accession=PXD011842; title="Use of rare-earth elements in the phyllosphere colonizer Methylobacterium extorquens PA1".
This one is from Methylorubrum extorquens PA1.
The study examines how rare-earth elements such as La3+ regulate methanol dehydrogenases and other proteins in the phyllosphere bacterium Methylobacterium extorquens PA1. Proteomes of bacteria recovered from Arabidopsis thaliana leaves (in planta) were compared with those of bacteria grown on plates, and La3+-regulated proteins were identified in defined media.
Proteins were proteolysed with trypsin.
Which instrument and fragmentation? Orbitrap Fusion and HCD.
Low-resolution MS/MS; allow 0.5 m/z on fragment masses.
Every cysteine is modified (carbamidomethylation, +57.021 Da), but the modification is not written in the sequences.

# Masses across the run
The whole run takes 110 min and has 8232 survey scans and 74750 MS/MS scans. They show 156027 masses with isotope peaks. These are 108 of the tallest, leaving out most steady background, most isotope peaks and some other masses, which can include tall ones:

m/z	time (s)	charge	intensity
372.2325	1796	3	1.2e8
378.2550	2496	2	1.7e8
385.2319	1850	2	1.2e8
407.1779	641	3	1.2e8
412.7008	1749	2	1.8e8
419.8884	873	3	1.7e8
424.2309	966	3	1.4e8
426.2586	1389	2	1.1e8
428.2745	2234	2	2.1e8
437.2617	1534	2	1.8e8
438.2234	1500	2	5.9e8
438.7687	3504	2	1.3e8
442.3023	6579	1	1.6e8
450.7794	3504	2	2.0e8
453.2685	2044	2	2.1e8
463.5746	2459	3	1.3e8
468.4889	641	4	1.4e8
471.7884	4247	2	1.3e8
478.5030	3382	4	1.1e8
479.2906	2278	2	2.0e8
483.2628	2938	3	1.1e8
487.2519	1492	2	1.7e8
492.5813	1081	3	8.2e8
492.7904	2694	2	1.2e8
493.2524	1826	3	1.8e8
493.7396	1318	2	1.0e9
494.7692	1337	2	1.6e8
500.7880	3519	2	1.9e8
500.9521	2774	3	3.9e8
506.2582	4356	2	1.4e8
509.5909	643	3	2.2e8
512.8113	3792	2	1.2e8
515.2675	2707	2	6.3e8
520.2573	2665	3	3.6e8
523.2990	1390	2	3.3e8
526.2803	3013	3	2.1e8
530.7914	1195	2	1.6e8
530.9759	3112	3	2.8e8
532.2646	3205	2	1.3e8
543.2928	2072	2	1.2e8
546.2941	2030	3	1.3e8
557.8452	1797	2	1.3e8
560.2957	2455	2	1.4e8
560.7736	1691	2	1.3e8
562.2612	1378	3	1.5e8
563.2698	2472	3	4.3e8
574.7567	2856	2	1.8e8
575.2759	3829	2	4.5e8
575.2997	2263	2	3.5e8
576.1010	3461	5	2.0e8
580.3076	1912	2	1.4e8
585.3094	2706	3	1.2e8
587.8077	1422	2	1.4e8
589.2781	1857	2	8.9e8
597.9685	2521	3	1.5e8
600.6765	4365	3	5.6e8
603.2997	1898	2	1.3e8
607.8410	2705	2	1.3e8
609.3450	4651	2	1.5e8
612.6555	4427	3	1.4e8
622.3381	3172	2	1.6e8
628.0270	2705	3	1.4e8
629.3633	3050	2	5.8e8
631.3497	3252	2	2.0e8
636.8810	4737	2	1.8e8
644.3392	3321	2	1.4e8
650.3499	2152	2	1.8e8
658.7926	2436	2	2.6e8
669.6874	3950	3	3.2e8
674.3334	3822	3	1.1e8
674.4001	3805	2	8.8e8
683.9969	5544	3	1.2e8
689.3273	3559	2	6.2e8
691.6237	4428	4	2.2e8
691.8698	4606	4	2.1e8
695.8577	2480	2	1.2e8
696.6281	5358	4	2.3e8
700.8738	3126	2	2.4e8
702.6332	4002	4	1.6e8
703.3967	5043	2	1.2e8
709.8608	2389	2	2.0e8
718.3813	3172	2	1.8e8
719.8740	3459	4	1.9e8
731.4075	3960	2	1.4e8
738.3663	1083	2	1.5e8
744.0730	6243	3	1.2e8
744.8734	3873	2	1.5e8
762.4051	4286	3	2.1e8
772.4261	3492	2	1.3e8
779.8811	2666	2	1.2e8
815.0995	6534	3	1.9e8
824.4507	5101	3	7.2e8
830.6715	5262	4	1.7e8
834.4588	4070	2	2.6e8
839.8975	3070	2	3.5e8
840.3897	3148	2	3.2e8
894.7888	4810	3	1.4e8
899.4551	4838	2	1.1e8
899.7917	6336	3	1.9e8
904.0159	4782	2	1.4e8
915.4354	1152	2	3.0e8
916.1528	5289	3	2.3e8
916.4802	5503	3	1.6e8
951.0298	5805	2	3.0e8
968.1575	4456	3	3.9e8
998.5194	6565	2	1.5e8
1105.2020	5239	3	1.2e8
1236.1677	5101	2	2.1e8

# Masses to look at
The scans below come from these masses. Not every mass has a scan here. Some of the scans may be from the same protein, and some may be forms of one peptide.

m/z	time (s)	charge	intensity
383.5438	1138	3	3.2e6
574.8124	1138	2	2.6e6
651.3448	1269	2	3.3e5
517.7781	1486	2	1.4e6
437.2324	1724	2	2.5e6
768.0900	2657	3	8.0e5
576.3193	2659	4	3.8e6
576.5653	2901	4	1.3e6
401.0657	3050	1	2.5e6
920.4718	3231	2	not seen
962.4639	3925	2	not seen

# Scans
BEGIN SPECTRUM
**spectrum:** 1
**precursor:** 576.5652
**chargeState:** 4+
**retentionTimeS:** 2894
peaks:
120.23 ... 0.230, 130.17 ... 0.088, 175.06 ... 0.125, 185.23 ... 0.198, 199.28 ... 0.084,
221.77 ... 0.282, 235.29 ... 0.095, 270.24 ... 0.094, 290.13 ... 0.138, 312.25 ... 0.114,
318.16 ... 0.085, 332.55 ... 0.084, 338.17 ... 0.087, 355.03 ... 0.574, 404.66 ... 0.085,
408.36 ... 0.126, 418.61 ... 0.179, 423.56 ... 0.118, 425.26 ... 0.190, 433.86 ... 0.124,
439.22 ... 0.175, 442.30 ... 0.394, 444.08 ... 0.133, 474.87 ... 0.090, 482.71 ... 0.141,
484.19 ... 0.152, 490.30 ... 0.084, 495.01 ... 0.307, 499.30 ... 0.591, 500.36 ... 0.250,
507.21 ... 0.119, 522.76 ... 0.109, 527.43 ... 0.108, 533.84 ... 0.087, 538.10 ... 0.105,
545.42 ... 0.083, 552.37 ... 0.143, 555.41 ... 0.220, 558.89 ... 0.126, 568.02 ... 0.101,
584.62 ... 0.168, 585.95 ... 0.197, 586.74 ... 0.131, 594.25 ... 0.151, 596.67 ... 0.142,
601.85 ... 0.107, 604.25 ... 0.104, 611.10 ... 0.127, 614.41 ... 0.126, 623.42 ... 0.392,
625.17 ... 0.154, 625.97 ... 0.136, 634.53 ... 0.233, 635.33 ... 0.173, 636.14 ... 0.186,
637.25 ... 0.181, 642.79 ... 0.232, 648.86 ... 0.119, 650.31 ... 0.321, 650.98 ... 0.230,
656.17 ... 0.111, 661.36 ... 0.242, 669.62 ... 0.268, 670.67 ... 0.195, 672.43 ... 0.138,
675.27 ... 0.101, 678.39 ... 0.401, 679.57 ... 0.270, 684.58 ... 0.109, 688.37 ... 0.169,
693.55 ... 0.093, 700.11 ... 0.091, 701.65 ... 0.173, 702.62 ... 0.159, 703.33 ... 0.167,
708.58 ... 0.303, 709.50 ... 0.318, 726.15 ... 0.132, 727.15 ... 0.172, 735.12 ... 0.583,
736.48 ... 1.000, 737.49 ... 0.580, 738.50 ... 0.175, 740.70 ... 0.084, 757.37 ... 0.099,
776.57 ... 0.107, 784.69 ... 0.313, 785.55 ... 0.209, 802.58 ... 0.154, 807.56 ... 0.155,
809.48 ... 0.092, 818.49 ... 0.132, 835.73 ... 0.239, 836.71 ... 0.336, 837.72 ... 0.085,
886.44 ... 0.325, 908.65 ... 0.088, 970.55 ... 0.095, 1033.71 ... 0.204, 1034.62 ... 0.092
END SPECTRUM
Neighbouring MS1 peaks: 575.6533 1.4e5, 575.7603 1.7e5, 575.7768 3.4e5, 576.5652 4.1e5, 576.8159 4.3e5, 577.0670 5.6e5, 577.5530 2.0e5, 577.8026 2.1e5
Matched peaks:
  120.23 Imm-F
  175.06 y1
  312.25 b7 2+
  425.26 y4-NH3
  442.30 y4
  474.87 b10 2+
  499.30 y5
  500.36 y5 13C
  585.95 y11 2+
  614.41 y6
  623.42 b7
  636.14 b13 2+
  642.79 y12 2+
  650.31 y20 3+
  678.39 y13 2+
  709.50 b14 2+
  735.12 y14 2+
  736.48 b8
  737.49 b8 13C
  784.69 y15 2+
  807.56 a9
  818.49 b9-NH3
  836.71 b17-H2O 2+
  886.44 y9
Hits:
1) VVRPGGGIVLANHFGQSN[Deamidated]GPVAR (fairly high)
Protein: SAM-dependent methyltransferase (BK022_17430, A0A1S1P4Z0, Methylorubrum extorquens)

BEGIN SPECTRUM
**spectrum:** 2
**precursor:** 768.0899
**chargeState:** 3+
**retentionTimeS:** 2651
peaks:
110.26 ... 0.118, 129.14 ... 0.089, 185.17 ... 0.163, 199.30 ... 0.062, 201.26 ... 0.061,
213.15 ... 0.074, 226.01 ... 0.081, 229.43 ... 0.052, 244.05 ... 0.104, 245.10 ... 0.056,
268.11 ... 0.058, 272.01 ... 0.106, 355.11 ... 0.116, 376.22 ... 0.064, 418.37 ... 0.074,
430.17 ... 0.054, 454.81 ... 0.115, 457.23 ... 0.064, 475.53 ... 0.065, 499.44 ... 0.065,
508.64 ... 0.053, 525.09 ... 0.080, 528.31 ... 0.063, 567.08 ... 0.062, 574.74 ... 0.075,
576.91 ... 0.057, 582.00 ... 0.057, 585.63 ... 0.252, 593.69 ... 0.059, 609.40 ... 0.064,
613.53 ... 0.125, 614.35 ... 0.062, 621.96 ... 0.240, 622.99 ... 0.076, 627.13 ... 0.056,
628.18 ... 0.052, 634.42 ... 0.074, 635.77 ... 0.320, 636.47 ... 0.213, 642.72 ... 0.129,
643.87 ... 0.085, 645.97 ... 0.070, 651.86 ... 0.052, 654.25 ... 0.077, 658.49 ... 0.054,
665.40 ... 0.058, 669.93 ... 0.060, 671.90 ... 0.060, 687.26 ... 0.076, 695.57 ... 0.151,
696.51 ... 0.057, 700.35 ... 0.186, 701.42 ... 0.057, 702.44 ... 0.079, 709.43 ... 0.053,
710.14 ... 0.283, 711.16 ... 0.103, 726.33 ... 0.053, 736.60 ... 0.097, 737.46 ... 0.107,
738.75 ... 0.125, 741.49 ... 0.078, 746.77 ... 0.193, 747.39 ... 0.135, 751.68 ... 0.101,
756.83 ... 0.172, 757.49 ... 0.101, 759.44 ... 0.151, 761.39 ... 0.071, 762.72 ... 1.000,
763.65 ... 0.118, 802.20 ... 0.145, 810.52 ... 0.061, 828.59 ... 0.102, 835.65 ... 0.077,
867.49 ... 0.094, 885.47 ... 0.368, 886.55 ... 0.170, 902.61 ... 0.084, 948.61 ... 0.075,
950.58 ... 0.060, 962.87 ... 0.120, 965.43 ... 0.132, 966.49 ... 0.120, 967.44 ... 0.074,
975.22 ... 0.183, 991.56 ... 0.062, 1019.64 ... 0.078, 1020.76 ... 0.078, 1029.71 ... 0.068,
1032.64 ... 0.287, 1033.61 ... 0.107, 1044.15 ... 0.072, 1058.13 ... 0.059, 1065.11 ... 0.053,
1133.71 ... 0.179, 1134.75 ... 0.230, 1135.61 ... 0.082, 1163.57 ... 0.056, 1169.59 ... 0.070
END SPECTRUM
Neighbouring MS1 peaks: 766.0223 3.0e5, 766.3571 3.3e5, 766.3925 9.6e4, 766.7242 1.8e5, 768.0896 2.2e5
Against scan 1, this peptide measures about 0.98 Da lighter. Recurring here: that scan's b8, b13 2+, b14 2+, y5, y11 2+ and y12 2+.
Matched peaks:
  199.30 b2
  499.44 y5
  585.63 y11 2+
  635.77 b13 2+
  642.72 y12 2+
  700.35 y7
  701.42 y7 13C
  709.43 b14 2+
  736.60 b8
  802.20 b16 2+
  810.52 y8-H2O
  828.59 y8
  835.65 b9
  867.49 y9-H2O
  885.47 y9
  886.55 y9 13C
  902.61 b18 2+
  948.61 b10
  1019.64 b11
  1032.64 y10
  1033.61 y10 13C
  1133.71 b12
  1169.59 y11
Hits:
1) VVRPGGGIVLANHFGQSNGPVAR (high)
Protein: SAM-dependent methyltransferase (BK022_17430, A0A1S1P4Z0, Methylorubrum extorquens)

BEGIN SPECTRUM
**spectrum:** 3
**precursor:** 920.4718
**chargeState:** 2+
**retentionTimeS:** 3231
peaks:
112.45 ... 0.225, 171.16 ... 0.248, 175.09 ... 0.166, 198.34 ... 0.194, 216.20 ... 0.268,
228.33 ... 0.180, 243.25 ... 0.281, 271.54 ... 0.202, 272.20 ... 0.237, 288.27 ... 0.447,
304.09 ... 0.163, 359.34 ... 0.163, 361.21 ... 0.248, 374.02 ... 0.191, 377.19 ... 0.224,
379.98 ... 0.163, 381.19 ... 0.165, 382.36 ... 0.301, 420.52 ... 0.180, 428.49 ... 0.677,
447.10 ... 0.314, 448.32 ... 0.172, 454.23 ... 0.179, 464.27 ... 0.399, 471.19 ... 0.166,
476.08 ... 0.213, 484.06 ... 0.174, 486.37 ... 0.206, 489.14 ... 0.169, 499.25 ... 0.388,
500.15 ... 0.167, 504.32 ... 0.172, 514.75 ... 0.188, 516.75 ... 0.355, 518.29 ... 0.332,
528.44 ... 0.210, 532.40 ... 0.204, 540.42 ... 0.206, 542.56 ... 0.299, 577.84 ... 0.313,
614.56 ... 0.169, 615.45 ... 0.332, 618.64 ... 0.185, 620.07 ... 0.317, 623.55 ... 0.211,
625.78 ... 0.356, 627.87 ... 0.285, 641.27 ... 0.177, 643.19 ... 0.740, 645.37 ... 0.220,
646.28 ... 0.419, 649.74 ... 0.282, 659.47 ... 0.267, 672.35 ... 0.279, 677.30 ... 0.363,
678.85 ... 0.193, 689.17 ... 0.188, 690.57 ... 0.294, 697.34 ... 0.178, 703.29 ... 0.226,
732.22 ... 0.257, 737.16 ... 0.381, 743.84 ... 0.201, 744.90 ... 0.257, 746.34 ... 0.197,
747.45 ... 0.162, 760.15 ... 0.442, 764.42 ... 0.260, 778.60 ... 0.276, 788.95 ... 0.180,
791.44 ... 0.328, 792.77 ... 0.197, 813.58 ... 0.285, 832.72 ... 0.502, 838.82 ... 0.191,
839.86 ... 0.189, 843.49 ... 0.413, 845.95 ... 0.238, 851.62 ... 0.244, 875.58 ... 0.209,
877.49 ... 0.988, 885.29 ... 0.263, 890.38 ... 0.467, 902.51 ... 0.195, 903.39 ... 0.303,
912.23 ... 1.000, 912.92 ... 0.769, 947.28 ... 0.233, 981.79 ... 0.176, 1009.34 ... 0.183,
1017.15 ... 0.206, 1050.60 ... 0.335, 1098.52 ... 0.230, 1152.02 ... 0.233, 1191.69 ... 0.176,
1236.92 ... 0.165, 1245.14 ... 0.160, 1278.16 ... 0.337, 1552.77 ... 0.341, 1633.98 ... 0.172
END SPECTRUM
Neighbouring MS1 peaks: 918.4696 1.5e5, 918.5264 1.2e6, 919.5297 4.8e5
Matched peaks: none made
Hits: not identified

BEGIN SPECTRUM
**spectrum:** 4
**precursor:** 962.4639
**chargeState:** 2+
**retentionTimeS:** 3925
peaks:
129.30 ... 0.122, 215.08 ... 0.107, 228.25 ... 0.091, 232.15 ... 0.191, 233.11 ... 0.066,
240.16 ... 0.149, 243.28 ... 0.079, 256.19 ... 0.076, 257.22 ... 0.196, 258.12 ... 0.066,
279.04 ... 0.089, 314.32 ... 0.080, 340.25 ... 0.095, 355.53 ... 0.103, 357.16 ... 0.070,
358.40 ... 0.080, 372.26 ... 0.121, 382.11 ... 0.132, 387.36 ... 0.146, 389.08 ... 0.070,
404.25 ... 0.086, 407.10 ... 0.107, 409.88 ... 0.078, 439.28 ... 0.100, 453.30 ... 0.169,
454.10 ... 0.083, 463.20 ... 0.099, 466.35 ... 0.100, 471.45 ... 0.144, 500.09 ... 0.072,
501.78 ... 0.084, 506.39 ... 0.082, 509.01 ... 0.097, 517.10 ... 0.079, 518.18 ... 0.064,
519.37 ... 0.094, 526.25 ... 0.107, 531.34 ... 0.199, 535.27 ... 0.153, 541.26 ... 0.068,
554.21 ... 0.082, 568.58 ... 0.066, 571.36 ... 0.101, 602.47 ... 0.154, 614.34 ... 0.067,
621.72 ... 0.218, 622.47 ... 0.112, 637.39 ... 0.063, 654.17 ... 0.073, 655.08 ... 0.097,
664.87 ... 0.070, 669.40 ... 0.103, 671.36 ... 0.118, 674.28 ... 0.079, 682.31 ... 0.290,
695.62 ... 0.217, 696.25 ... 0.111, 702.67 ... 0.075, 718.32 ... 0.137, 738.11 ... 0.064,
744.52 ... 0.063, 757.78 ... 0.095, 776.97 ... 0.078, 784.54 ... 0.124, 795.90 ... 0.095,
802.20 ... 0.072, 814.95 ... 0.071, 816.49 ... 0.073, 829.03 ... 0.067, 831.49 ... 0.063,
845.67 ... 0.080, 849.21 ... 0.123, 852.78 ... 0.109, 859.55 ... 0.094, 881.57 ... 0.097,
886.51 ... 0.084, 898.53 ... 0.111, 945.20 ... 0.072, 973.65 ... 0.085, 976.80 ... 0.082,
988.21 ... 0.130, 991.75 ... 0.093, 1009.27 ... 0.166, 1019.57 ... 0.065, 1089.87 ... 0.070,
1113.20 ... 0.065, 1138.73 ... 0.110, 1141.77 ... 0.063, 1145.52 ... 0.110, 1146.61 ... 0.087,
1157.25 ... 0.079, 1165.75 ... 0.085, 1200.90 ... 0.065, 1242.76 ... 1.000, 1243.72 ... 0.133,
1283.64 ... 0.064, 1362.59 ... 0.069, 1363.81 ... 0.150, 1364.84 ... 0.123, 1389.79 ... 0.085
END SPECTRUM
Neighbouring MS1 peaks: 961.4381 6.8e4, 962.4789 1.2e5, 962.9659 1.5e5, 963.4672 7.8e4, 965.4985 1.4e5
Matched peaks:
  232.15 y2
  279.04 b2
  389.08 b3-H2O
  407.10 b3
  517.10 b4-H2O
  531.34 y5
  535.27 b4
  602.47 y6
  682.31 b5
  695.62 y14 2+
  784.54 y8-H2O
  859.55 y9
  973.65 y10
  1145.52 y12
  1146.61 y12 13C
  1242.76 y13
  1243.72 y13 13C
  1389.79 y14
Hits:
1) YDQQFPGDNGVTASIVGR (high)
Protein: TolC family outer membrane protein (KEC54_26850, A0AAX3WGI4, Methylorubrum extorquens)

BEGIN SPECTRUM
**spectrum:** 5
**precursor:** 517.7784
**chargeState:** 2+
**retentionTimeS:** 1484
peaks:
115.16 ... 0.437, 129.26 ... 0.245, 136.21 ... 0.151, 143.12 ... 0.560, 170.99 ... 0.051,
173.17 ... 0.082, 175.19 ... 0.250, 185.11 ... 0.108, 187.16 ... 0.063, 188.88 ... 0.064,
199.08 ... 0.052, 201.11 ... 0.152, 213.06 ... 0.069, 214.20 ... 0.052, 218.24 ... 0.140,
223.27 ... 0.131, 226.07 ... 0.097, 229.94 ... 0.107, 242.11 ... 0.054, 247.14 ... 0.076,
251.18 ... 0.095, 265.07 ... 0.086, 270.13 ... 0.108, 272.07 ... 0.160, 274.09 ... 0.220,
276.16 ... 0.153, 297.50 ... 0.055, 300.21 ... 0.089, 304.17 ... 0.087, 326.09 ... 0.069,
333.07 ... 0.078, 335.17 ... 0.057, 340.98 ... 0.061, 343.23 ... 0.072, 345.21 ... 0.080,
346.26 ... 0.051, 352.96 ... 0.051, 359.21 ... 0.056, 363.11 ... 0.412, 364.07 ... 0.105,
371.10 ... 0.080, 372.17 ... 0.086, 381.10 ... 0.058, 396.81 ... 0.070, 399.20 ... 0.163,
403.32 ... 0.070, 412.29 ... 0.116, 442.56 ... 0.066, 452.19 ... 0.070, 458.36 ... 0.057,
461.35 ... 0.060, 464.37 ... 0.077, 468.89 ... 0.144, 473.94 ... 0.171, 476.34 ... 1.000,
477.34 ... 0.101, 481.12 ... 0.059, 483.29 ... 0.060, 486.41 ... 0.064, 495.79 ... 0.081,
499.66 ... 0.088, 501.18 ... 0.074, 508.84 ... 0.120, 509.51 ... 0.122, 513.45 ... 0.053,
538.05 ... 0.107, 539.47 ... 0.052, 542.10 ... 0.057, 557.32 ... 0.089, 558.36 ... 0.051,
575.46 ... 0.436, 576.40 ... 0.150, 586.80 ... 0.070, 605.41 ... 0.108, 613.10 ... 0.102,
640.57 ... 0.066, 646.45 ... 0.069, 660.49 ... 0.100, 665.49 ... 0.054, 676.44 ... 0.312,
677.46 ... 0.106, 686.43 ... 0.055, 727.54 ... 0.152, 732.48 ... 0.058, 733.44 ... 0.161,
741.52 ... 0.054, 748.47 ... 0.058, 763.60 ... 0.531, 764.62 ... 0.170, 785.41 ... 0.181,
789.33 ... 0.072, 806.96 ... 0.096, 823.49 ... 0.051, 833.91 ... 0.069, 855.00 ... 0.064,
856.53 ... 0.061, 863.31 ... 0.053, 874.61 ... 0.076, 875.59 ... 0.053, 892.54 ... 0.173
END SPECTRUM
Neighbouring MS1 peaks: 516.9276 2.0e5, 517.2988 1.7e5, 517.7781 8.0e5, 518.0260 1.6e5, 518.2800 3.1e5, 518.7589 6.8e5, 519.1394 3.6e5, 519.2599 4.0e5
Matched peaks:
  115.16 a2
  143.12 b2
  175.19 y1
  272.07 b3
  276.16 y2
  345.21 y3-H2O
  359.21 b4
  363.11 y3
  364.07 y3 13C
  458.36 y4-H2O
  476.34 y4
  477.34 y4 13C
  508.84 parent-H2O 2+
  575.46 y5
  576.40 y5 13C
  676.44 y6
  677.46 y6 13C
  741.52 b8-H2O
  763.60 y7
  764.62 y7 13C
  874.61 y8-H2O
  892.54 y8
Hits:
1) AAESTVLSTR (high)
Protein: TolC family outer membrane protein (KEC54_26850, A0AAX3WGI4, Methylorubrum extorquens)

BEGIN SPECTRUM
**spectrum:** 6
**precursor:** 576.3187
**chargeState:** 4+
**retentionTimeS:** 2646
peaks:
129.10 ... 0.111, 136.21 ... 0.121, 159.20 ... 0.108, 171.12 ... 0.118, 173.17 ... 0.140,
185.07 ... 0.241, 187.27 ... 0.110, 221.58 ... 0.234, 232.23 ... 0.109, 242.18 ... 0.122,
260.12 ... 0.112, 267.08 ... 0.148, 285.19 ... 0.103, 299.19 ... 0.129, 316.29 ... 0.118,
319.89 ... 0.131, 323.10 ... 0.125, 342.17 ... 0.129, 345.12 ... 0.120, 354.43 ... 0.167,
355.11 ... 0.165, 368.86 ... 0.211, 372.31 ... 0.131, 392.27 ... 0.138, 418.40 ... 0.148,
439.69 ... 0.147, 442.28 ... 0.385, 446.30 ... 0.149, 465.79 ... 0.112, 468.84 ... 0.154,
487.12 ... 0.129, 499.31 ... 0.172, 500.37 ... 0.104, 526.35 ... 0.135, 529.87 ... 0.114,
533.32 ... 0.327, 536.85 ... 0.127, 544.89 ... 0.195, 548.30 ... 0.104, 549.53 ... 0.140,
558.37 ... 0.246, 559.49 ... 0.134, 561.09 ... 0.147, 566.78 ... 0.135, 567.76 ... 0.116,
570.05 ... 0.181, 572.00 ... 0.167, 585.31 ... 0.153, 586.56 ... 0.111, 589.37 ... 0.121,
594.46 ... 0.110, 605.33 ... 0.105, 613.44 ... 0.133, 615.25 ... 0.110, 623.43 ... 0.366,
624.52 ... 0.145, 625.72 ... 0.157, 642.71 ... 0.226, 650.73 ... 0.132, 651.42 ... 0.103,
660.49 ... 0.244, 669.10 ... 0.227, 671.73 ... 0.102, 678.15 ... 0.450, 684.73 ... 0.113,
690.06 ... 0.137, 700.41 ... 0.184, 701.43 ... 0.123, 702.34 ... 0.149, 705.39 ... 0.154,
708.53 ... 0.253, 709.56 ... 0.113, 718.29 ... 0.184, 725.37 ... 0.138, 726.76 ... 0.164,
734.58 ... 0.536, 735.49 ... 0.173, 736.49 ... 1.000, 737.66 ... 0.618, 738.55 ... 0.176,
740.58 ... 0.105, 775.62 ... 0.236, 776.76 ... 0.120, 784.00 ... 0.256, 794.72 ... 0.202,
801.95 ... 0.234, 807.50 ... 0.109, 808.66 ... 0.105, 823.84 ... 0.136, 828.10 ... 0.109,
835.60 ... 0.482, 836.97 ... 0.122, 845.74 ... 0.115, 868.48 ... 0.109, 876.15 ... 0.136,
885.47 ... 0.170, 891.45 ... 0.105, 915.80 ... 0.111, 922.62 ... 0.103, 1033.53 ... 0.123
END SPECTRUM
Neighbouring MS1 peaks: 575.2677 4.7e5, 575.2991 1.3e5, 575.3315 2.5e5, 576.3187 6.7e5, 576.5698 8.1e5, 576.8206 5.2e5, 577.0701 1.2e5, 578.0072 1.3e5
Same neutral mass as scan 2, in a different charge state and at about the same time. Recurring here: scan 2's b8, b9, b16 2+, y5, y7, y9 and y11 2+.
Matched peaks:
  442.28 y4
  499.31 y5
  585.31 y11 2+
  613.44 y6
  623.43 b7
  624.52 b7 13C
  678.15 y13 2+
  700.41 y7
  734.58 y14 2+
  736.49 b8
  737.66 b8 13C
  784.00 y15 2+
  801.95 b16 2+
  835.60 b9
  845.74 b17 2+
  868.48 y9-NH3
  885.47 y9
Hits:
1) VVRPGGGIVLANHFGQSNGPVAR (high)
Protein: SAM-dependent methyltransferase (BK022_17430, A0A1S1P4Z0, Methylorubrum extorquens)

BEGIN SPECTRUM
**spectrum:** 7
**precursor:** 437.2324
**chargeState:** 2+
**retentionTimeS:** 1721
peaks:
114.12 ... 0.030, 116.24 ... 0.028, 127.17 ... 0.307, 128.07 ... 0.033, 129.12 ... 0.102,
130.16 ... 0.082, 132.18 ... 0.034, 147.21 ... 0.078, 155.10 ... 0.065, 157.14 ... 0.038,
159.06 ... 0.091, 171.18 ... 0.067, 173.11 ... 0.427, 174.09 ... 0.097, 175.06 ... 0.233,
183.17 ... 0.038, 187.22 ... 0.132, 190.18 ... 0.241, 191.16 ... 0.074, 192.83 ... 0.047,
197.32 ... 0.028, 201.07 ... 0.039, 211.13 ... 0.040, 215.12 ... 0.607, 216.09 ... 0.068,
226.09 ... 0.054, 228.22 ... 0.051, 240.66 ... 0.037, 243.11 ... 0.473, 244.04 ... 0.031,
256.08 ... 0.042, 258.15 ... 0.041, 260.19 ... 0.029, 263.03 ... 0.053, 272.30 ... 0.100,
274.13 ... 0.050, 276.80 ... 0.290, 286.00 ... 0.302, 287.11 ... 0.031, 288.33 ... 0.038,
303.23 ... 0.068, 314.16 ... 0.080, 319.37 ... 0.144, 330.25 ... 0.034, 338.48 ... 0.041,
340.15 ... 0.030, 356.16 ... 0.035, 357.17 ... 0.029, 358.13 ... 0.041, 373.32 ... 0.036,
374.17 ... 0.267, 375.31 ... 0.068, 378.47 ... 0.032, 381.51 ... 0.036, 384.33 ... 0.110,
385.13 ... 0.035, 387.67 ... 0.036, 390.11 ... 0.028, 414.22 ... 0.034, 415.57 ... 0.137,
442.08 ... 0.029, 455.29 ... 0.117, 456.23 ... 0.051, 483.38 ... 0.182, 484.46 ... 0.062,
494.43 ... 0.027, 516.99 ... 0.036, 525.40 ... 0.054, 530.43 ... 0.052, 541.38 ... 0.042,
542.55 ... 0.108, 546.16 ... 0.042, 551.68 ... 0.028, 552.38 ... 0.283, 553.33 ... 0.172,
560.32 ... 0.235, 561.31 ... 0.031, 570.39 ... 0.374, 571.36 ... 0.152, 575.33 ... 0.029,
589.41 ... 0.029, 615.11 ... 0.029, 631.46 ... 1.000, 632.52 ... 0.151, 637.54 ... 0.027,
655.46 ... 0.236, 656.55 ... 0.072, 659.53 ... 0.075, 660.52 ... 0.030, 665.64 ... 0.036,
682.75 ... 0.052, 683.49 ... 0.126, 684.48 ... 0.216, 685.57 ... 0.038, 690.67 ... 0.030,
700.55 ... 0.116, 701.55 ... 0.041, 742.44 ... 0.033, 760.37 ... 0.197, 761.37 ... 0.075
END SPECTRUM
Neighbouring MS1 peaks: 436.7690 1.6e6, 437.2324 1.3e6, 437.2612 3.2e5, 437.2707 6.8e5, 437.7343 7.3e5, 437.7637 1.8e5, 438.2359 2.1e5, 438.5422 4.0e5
Matched peaks:
  157.14 y1-H2O
  159.06 Imm-W
  175.06 y1
  215.12 a2
  243.11 b2
  303.23 y2
  314.16 b3
  356.16 y3-H2O
  374.17 y3
  375.31 y3 13C
  560.32 y4
  561.31 y4 13C
  631.46 y5
  632.52 y5 13C
  760.37 y6
  761.37 y6 13C
Hits:
1) IEAWAQR (high)
Protein: SAM-dependent methyltransferase (BK022_17430, A0A1S1P4Z0, Methylorubrum extorquens)

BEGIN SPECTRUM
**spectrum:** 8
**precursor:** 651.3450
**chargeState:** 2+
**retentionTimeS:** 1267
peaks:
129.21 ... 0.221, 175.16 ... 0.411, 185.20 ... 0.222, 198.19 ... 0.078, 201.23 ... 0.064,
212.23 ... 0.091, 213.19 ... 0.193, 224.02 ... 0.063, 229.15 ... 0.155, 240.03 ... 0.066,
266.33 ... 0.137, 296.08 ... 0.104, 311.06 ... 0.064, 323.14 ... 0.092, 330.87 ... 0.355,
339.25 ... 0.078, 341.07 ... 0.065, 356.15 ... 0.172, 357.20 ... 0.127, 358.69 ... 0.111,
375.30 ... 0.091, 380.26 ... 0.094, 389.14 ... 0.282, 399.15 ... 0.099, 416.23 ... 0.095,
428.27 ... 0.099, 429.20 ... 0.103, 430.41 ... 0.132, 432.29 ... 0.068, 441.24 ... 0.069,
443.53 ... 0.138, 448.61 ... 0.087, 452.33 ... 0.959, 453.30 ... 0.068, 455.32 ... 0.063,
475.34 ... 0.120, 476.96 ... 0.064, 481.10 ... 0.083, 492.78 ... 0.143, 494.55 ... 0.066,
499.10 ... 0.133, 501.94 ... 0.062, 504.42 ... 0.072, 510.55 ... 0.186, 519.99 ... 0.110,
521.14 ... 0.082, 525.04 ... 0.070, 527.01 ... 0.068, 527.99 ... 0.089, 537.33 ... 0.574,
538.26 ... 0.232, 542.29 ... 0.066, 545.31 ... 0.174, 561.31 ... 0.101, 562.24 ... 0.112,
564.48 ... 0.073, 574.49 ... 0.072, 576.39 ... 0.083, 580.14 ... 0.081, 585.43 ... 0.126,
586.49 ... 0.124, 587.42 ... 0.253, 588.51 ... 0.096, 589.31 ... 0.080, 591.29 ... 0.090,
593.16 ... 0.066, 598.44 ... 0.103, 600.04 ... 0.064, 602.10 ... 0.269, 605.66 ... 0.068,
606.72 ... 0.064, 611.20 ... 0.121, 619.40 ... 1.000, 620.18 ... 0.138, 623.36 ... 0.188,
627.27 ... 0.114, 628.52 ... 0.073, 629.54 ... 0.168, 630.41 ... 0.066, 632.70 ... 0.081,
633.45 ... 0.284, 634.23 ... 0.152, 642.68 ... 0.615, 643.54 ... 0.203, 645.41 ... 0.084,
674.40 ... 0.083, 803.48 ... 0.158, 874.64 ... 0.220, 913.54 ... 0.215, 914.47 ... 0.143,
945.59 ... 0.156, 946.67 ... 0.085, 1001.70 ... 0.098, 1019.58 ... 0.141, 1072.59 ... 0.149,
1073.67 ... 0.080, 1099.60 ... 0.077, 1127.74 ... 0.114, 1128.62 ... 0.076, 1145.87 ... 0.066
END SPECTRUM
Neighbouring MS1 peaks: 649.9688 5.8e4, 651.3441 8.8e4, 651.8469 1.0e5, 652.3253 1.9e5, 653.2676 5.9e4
Matched peaks:
  175.16 y1
  185.20 a2
  213.19 b2
  266.33 b3-H2O
  330.87 y5 2+
  389.14 y3
  399.15 b4
  452.33 y7 2+
  504.42 y4
  545.31 y9 2+
  642.68 parent-H2O 2+
  913.54 b8
  914.47 b8 13C
  1099.60 a10
  1127.74 b10
  1128.62 b10 13C
Hits:
1) LVADQDRDTIR (fairly high)
Protein: TolC family outer membrane protein (KEC54_26850, A0AAX3WGI4, Methylorubrum extorquens)

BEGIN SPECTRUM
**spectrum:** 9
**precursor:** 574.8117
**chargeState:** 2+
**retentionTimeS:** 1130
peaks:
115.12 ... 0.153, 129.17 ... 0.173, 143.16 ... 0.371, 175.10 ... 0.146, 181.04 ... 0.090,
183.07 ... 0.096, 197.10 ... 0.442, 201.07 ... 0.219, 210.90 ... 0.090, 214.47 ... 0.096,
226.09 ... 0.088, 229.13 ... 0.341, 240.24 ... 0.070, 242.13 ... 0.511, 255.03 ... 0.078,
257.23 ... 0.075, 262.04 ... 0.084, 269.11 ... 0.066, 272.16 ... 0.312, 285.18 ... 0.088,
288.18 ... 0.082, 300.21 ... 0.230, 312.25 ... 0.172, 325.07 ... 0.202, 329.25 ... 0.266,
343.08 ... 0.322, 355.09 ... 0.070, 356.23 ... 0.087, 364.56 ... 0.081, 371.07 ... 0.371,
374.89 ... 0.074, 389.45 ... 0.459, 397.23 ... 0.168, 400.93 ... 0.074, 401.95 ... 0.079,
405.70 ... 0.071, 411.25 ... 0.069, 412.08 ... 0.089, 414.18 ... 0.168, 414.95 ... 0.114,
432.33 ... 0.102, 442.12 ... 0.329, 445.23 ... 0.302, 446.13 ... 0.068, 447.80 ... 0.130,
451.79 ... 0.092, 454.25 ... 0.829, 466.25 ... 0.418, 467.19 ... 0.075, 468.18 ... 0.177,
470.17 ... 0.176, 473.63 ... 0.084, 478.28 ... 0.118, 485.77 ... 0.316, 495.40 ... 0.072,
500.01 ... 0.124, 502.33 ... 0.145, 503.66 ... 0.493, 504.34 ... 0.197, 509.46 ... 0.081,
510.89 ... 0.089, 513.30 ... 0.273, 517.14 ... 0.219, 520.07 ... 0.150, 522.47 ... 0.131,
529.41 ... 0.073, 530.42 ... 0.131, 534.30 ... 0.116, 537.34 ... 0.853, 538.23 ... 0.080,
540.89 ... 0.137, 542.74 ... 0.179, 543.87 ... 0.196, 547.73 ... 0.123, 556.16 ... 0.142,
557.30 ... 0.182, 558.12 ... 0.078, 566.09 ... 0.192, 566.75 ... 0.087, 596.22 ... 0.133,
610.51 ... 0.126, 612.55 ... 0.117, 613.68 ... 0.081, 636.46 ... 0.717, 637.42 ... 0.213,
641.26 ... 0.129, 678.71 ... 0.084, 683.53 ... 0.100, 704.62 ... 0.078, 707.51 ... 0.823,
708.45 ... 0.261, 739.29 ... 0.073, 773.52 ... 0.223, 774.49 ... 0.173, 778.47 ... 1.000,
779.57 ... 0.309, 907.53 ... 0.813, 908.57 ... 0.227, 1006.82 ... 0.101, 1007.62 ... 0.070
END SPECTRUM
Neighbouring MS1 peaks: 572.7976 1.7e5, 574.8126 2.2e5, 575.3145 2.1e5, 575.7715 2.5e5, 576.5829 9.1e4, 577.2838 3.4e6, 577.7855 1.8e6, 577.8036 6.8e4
Matched peaks:
  115.12 a2
  143.16 b2
  175.10 y1
  242.13 b3
  272.16 y2
  312.25 y3-NH3
  329.25 y3
  414.18 a5
  442.12 b5
  454.25 y9 2+
  466.25 y4
  467.19 y4 13C
  503.66 y10 2+
  513.30 b6
  537.34 y5
  538.23 y5 13C
  566.09 parent-H2O 2+
  636.46 y6
  637.42 y6 13C
  683.53 b8
  707.51 y7
  708.45 y7 13C
  778.47 y8
  779.57 y8 13C
  907.53 y9
  908.57 y9 13C
Hits:
1) AAVEAAVAHGPR (high)
Protein: SAM-dependent methyltransferase (BK022_17430, A0A1S1P4Z0, Methylorubrum extorquens)

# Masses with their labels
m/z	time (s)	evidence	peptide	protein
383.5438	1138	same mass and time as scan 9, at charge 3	AAVEAAVAHGPR	SAM-dependent methyltransferase (A0A1S1P4Z0)
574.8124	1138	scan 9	AAVEAAVAHGPR	SAM-dependent methyltransferase (A0A1S1P4Z0)
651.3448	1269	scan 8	LVADQDRDTIR	TolC family outer membrane protein (A0AAX3WGI4)
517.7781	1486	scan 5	AAESTVLSTR	TolC family outer membrane protein (A0AAX3WGI4)
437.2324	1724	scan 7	IEAWAQR	SAM-dependent methyltransferase (A0A1S1P4Z0)
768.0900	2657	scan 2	VVRPGGGIVLANHFGQSNGPVAR	SAM-dependent methyltransferase (A0A1S1P4Z0)
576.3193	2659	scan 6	VVRPGGGIVLANHFGQSNGPVAR	SAM-dependent methyltransferase (A0A1S1P4Z0)
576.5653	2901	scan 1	VVRPGGGIVLANHFGQSN[Deamidated]GPVAR	SAM-dependent methyltransferase (A0A1S1P4Z0)
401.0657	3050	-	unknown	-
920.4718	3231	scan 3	unknown	-
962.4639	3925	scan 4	YDQQFPGDNGVTASIVGR	TolC family outer membrane protein (A0AAX3WGI4)

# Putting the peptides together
- Scans 1, 2, 6, 7 and 9: 3 peptides of SAM-dependent methyltransferase (BK022_17430, A0A1S1P4Z0, Methylorubrum extorquens). These scans cover residues 41-52, 141-163 and 186-192 of its 218 residues.
- Scans 4, 5 and 8: 3 peptides of TolC family outer membrane protein (KEC54_26850, A0AAX3WGI4, Methylorubrum extorquens). These scans cover residues 162-171, 332-349 and 376-386 of its 503 residues.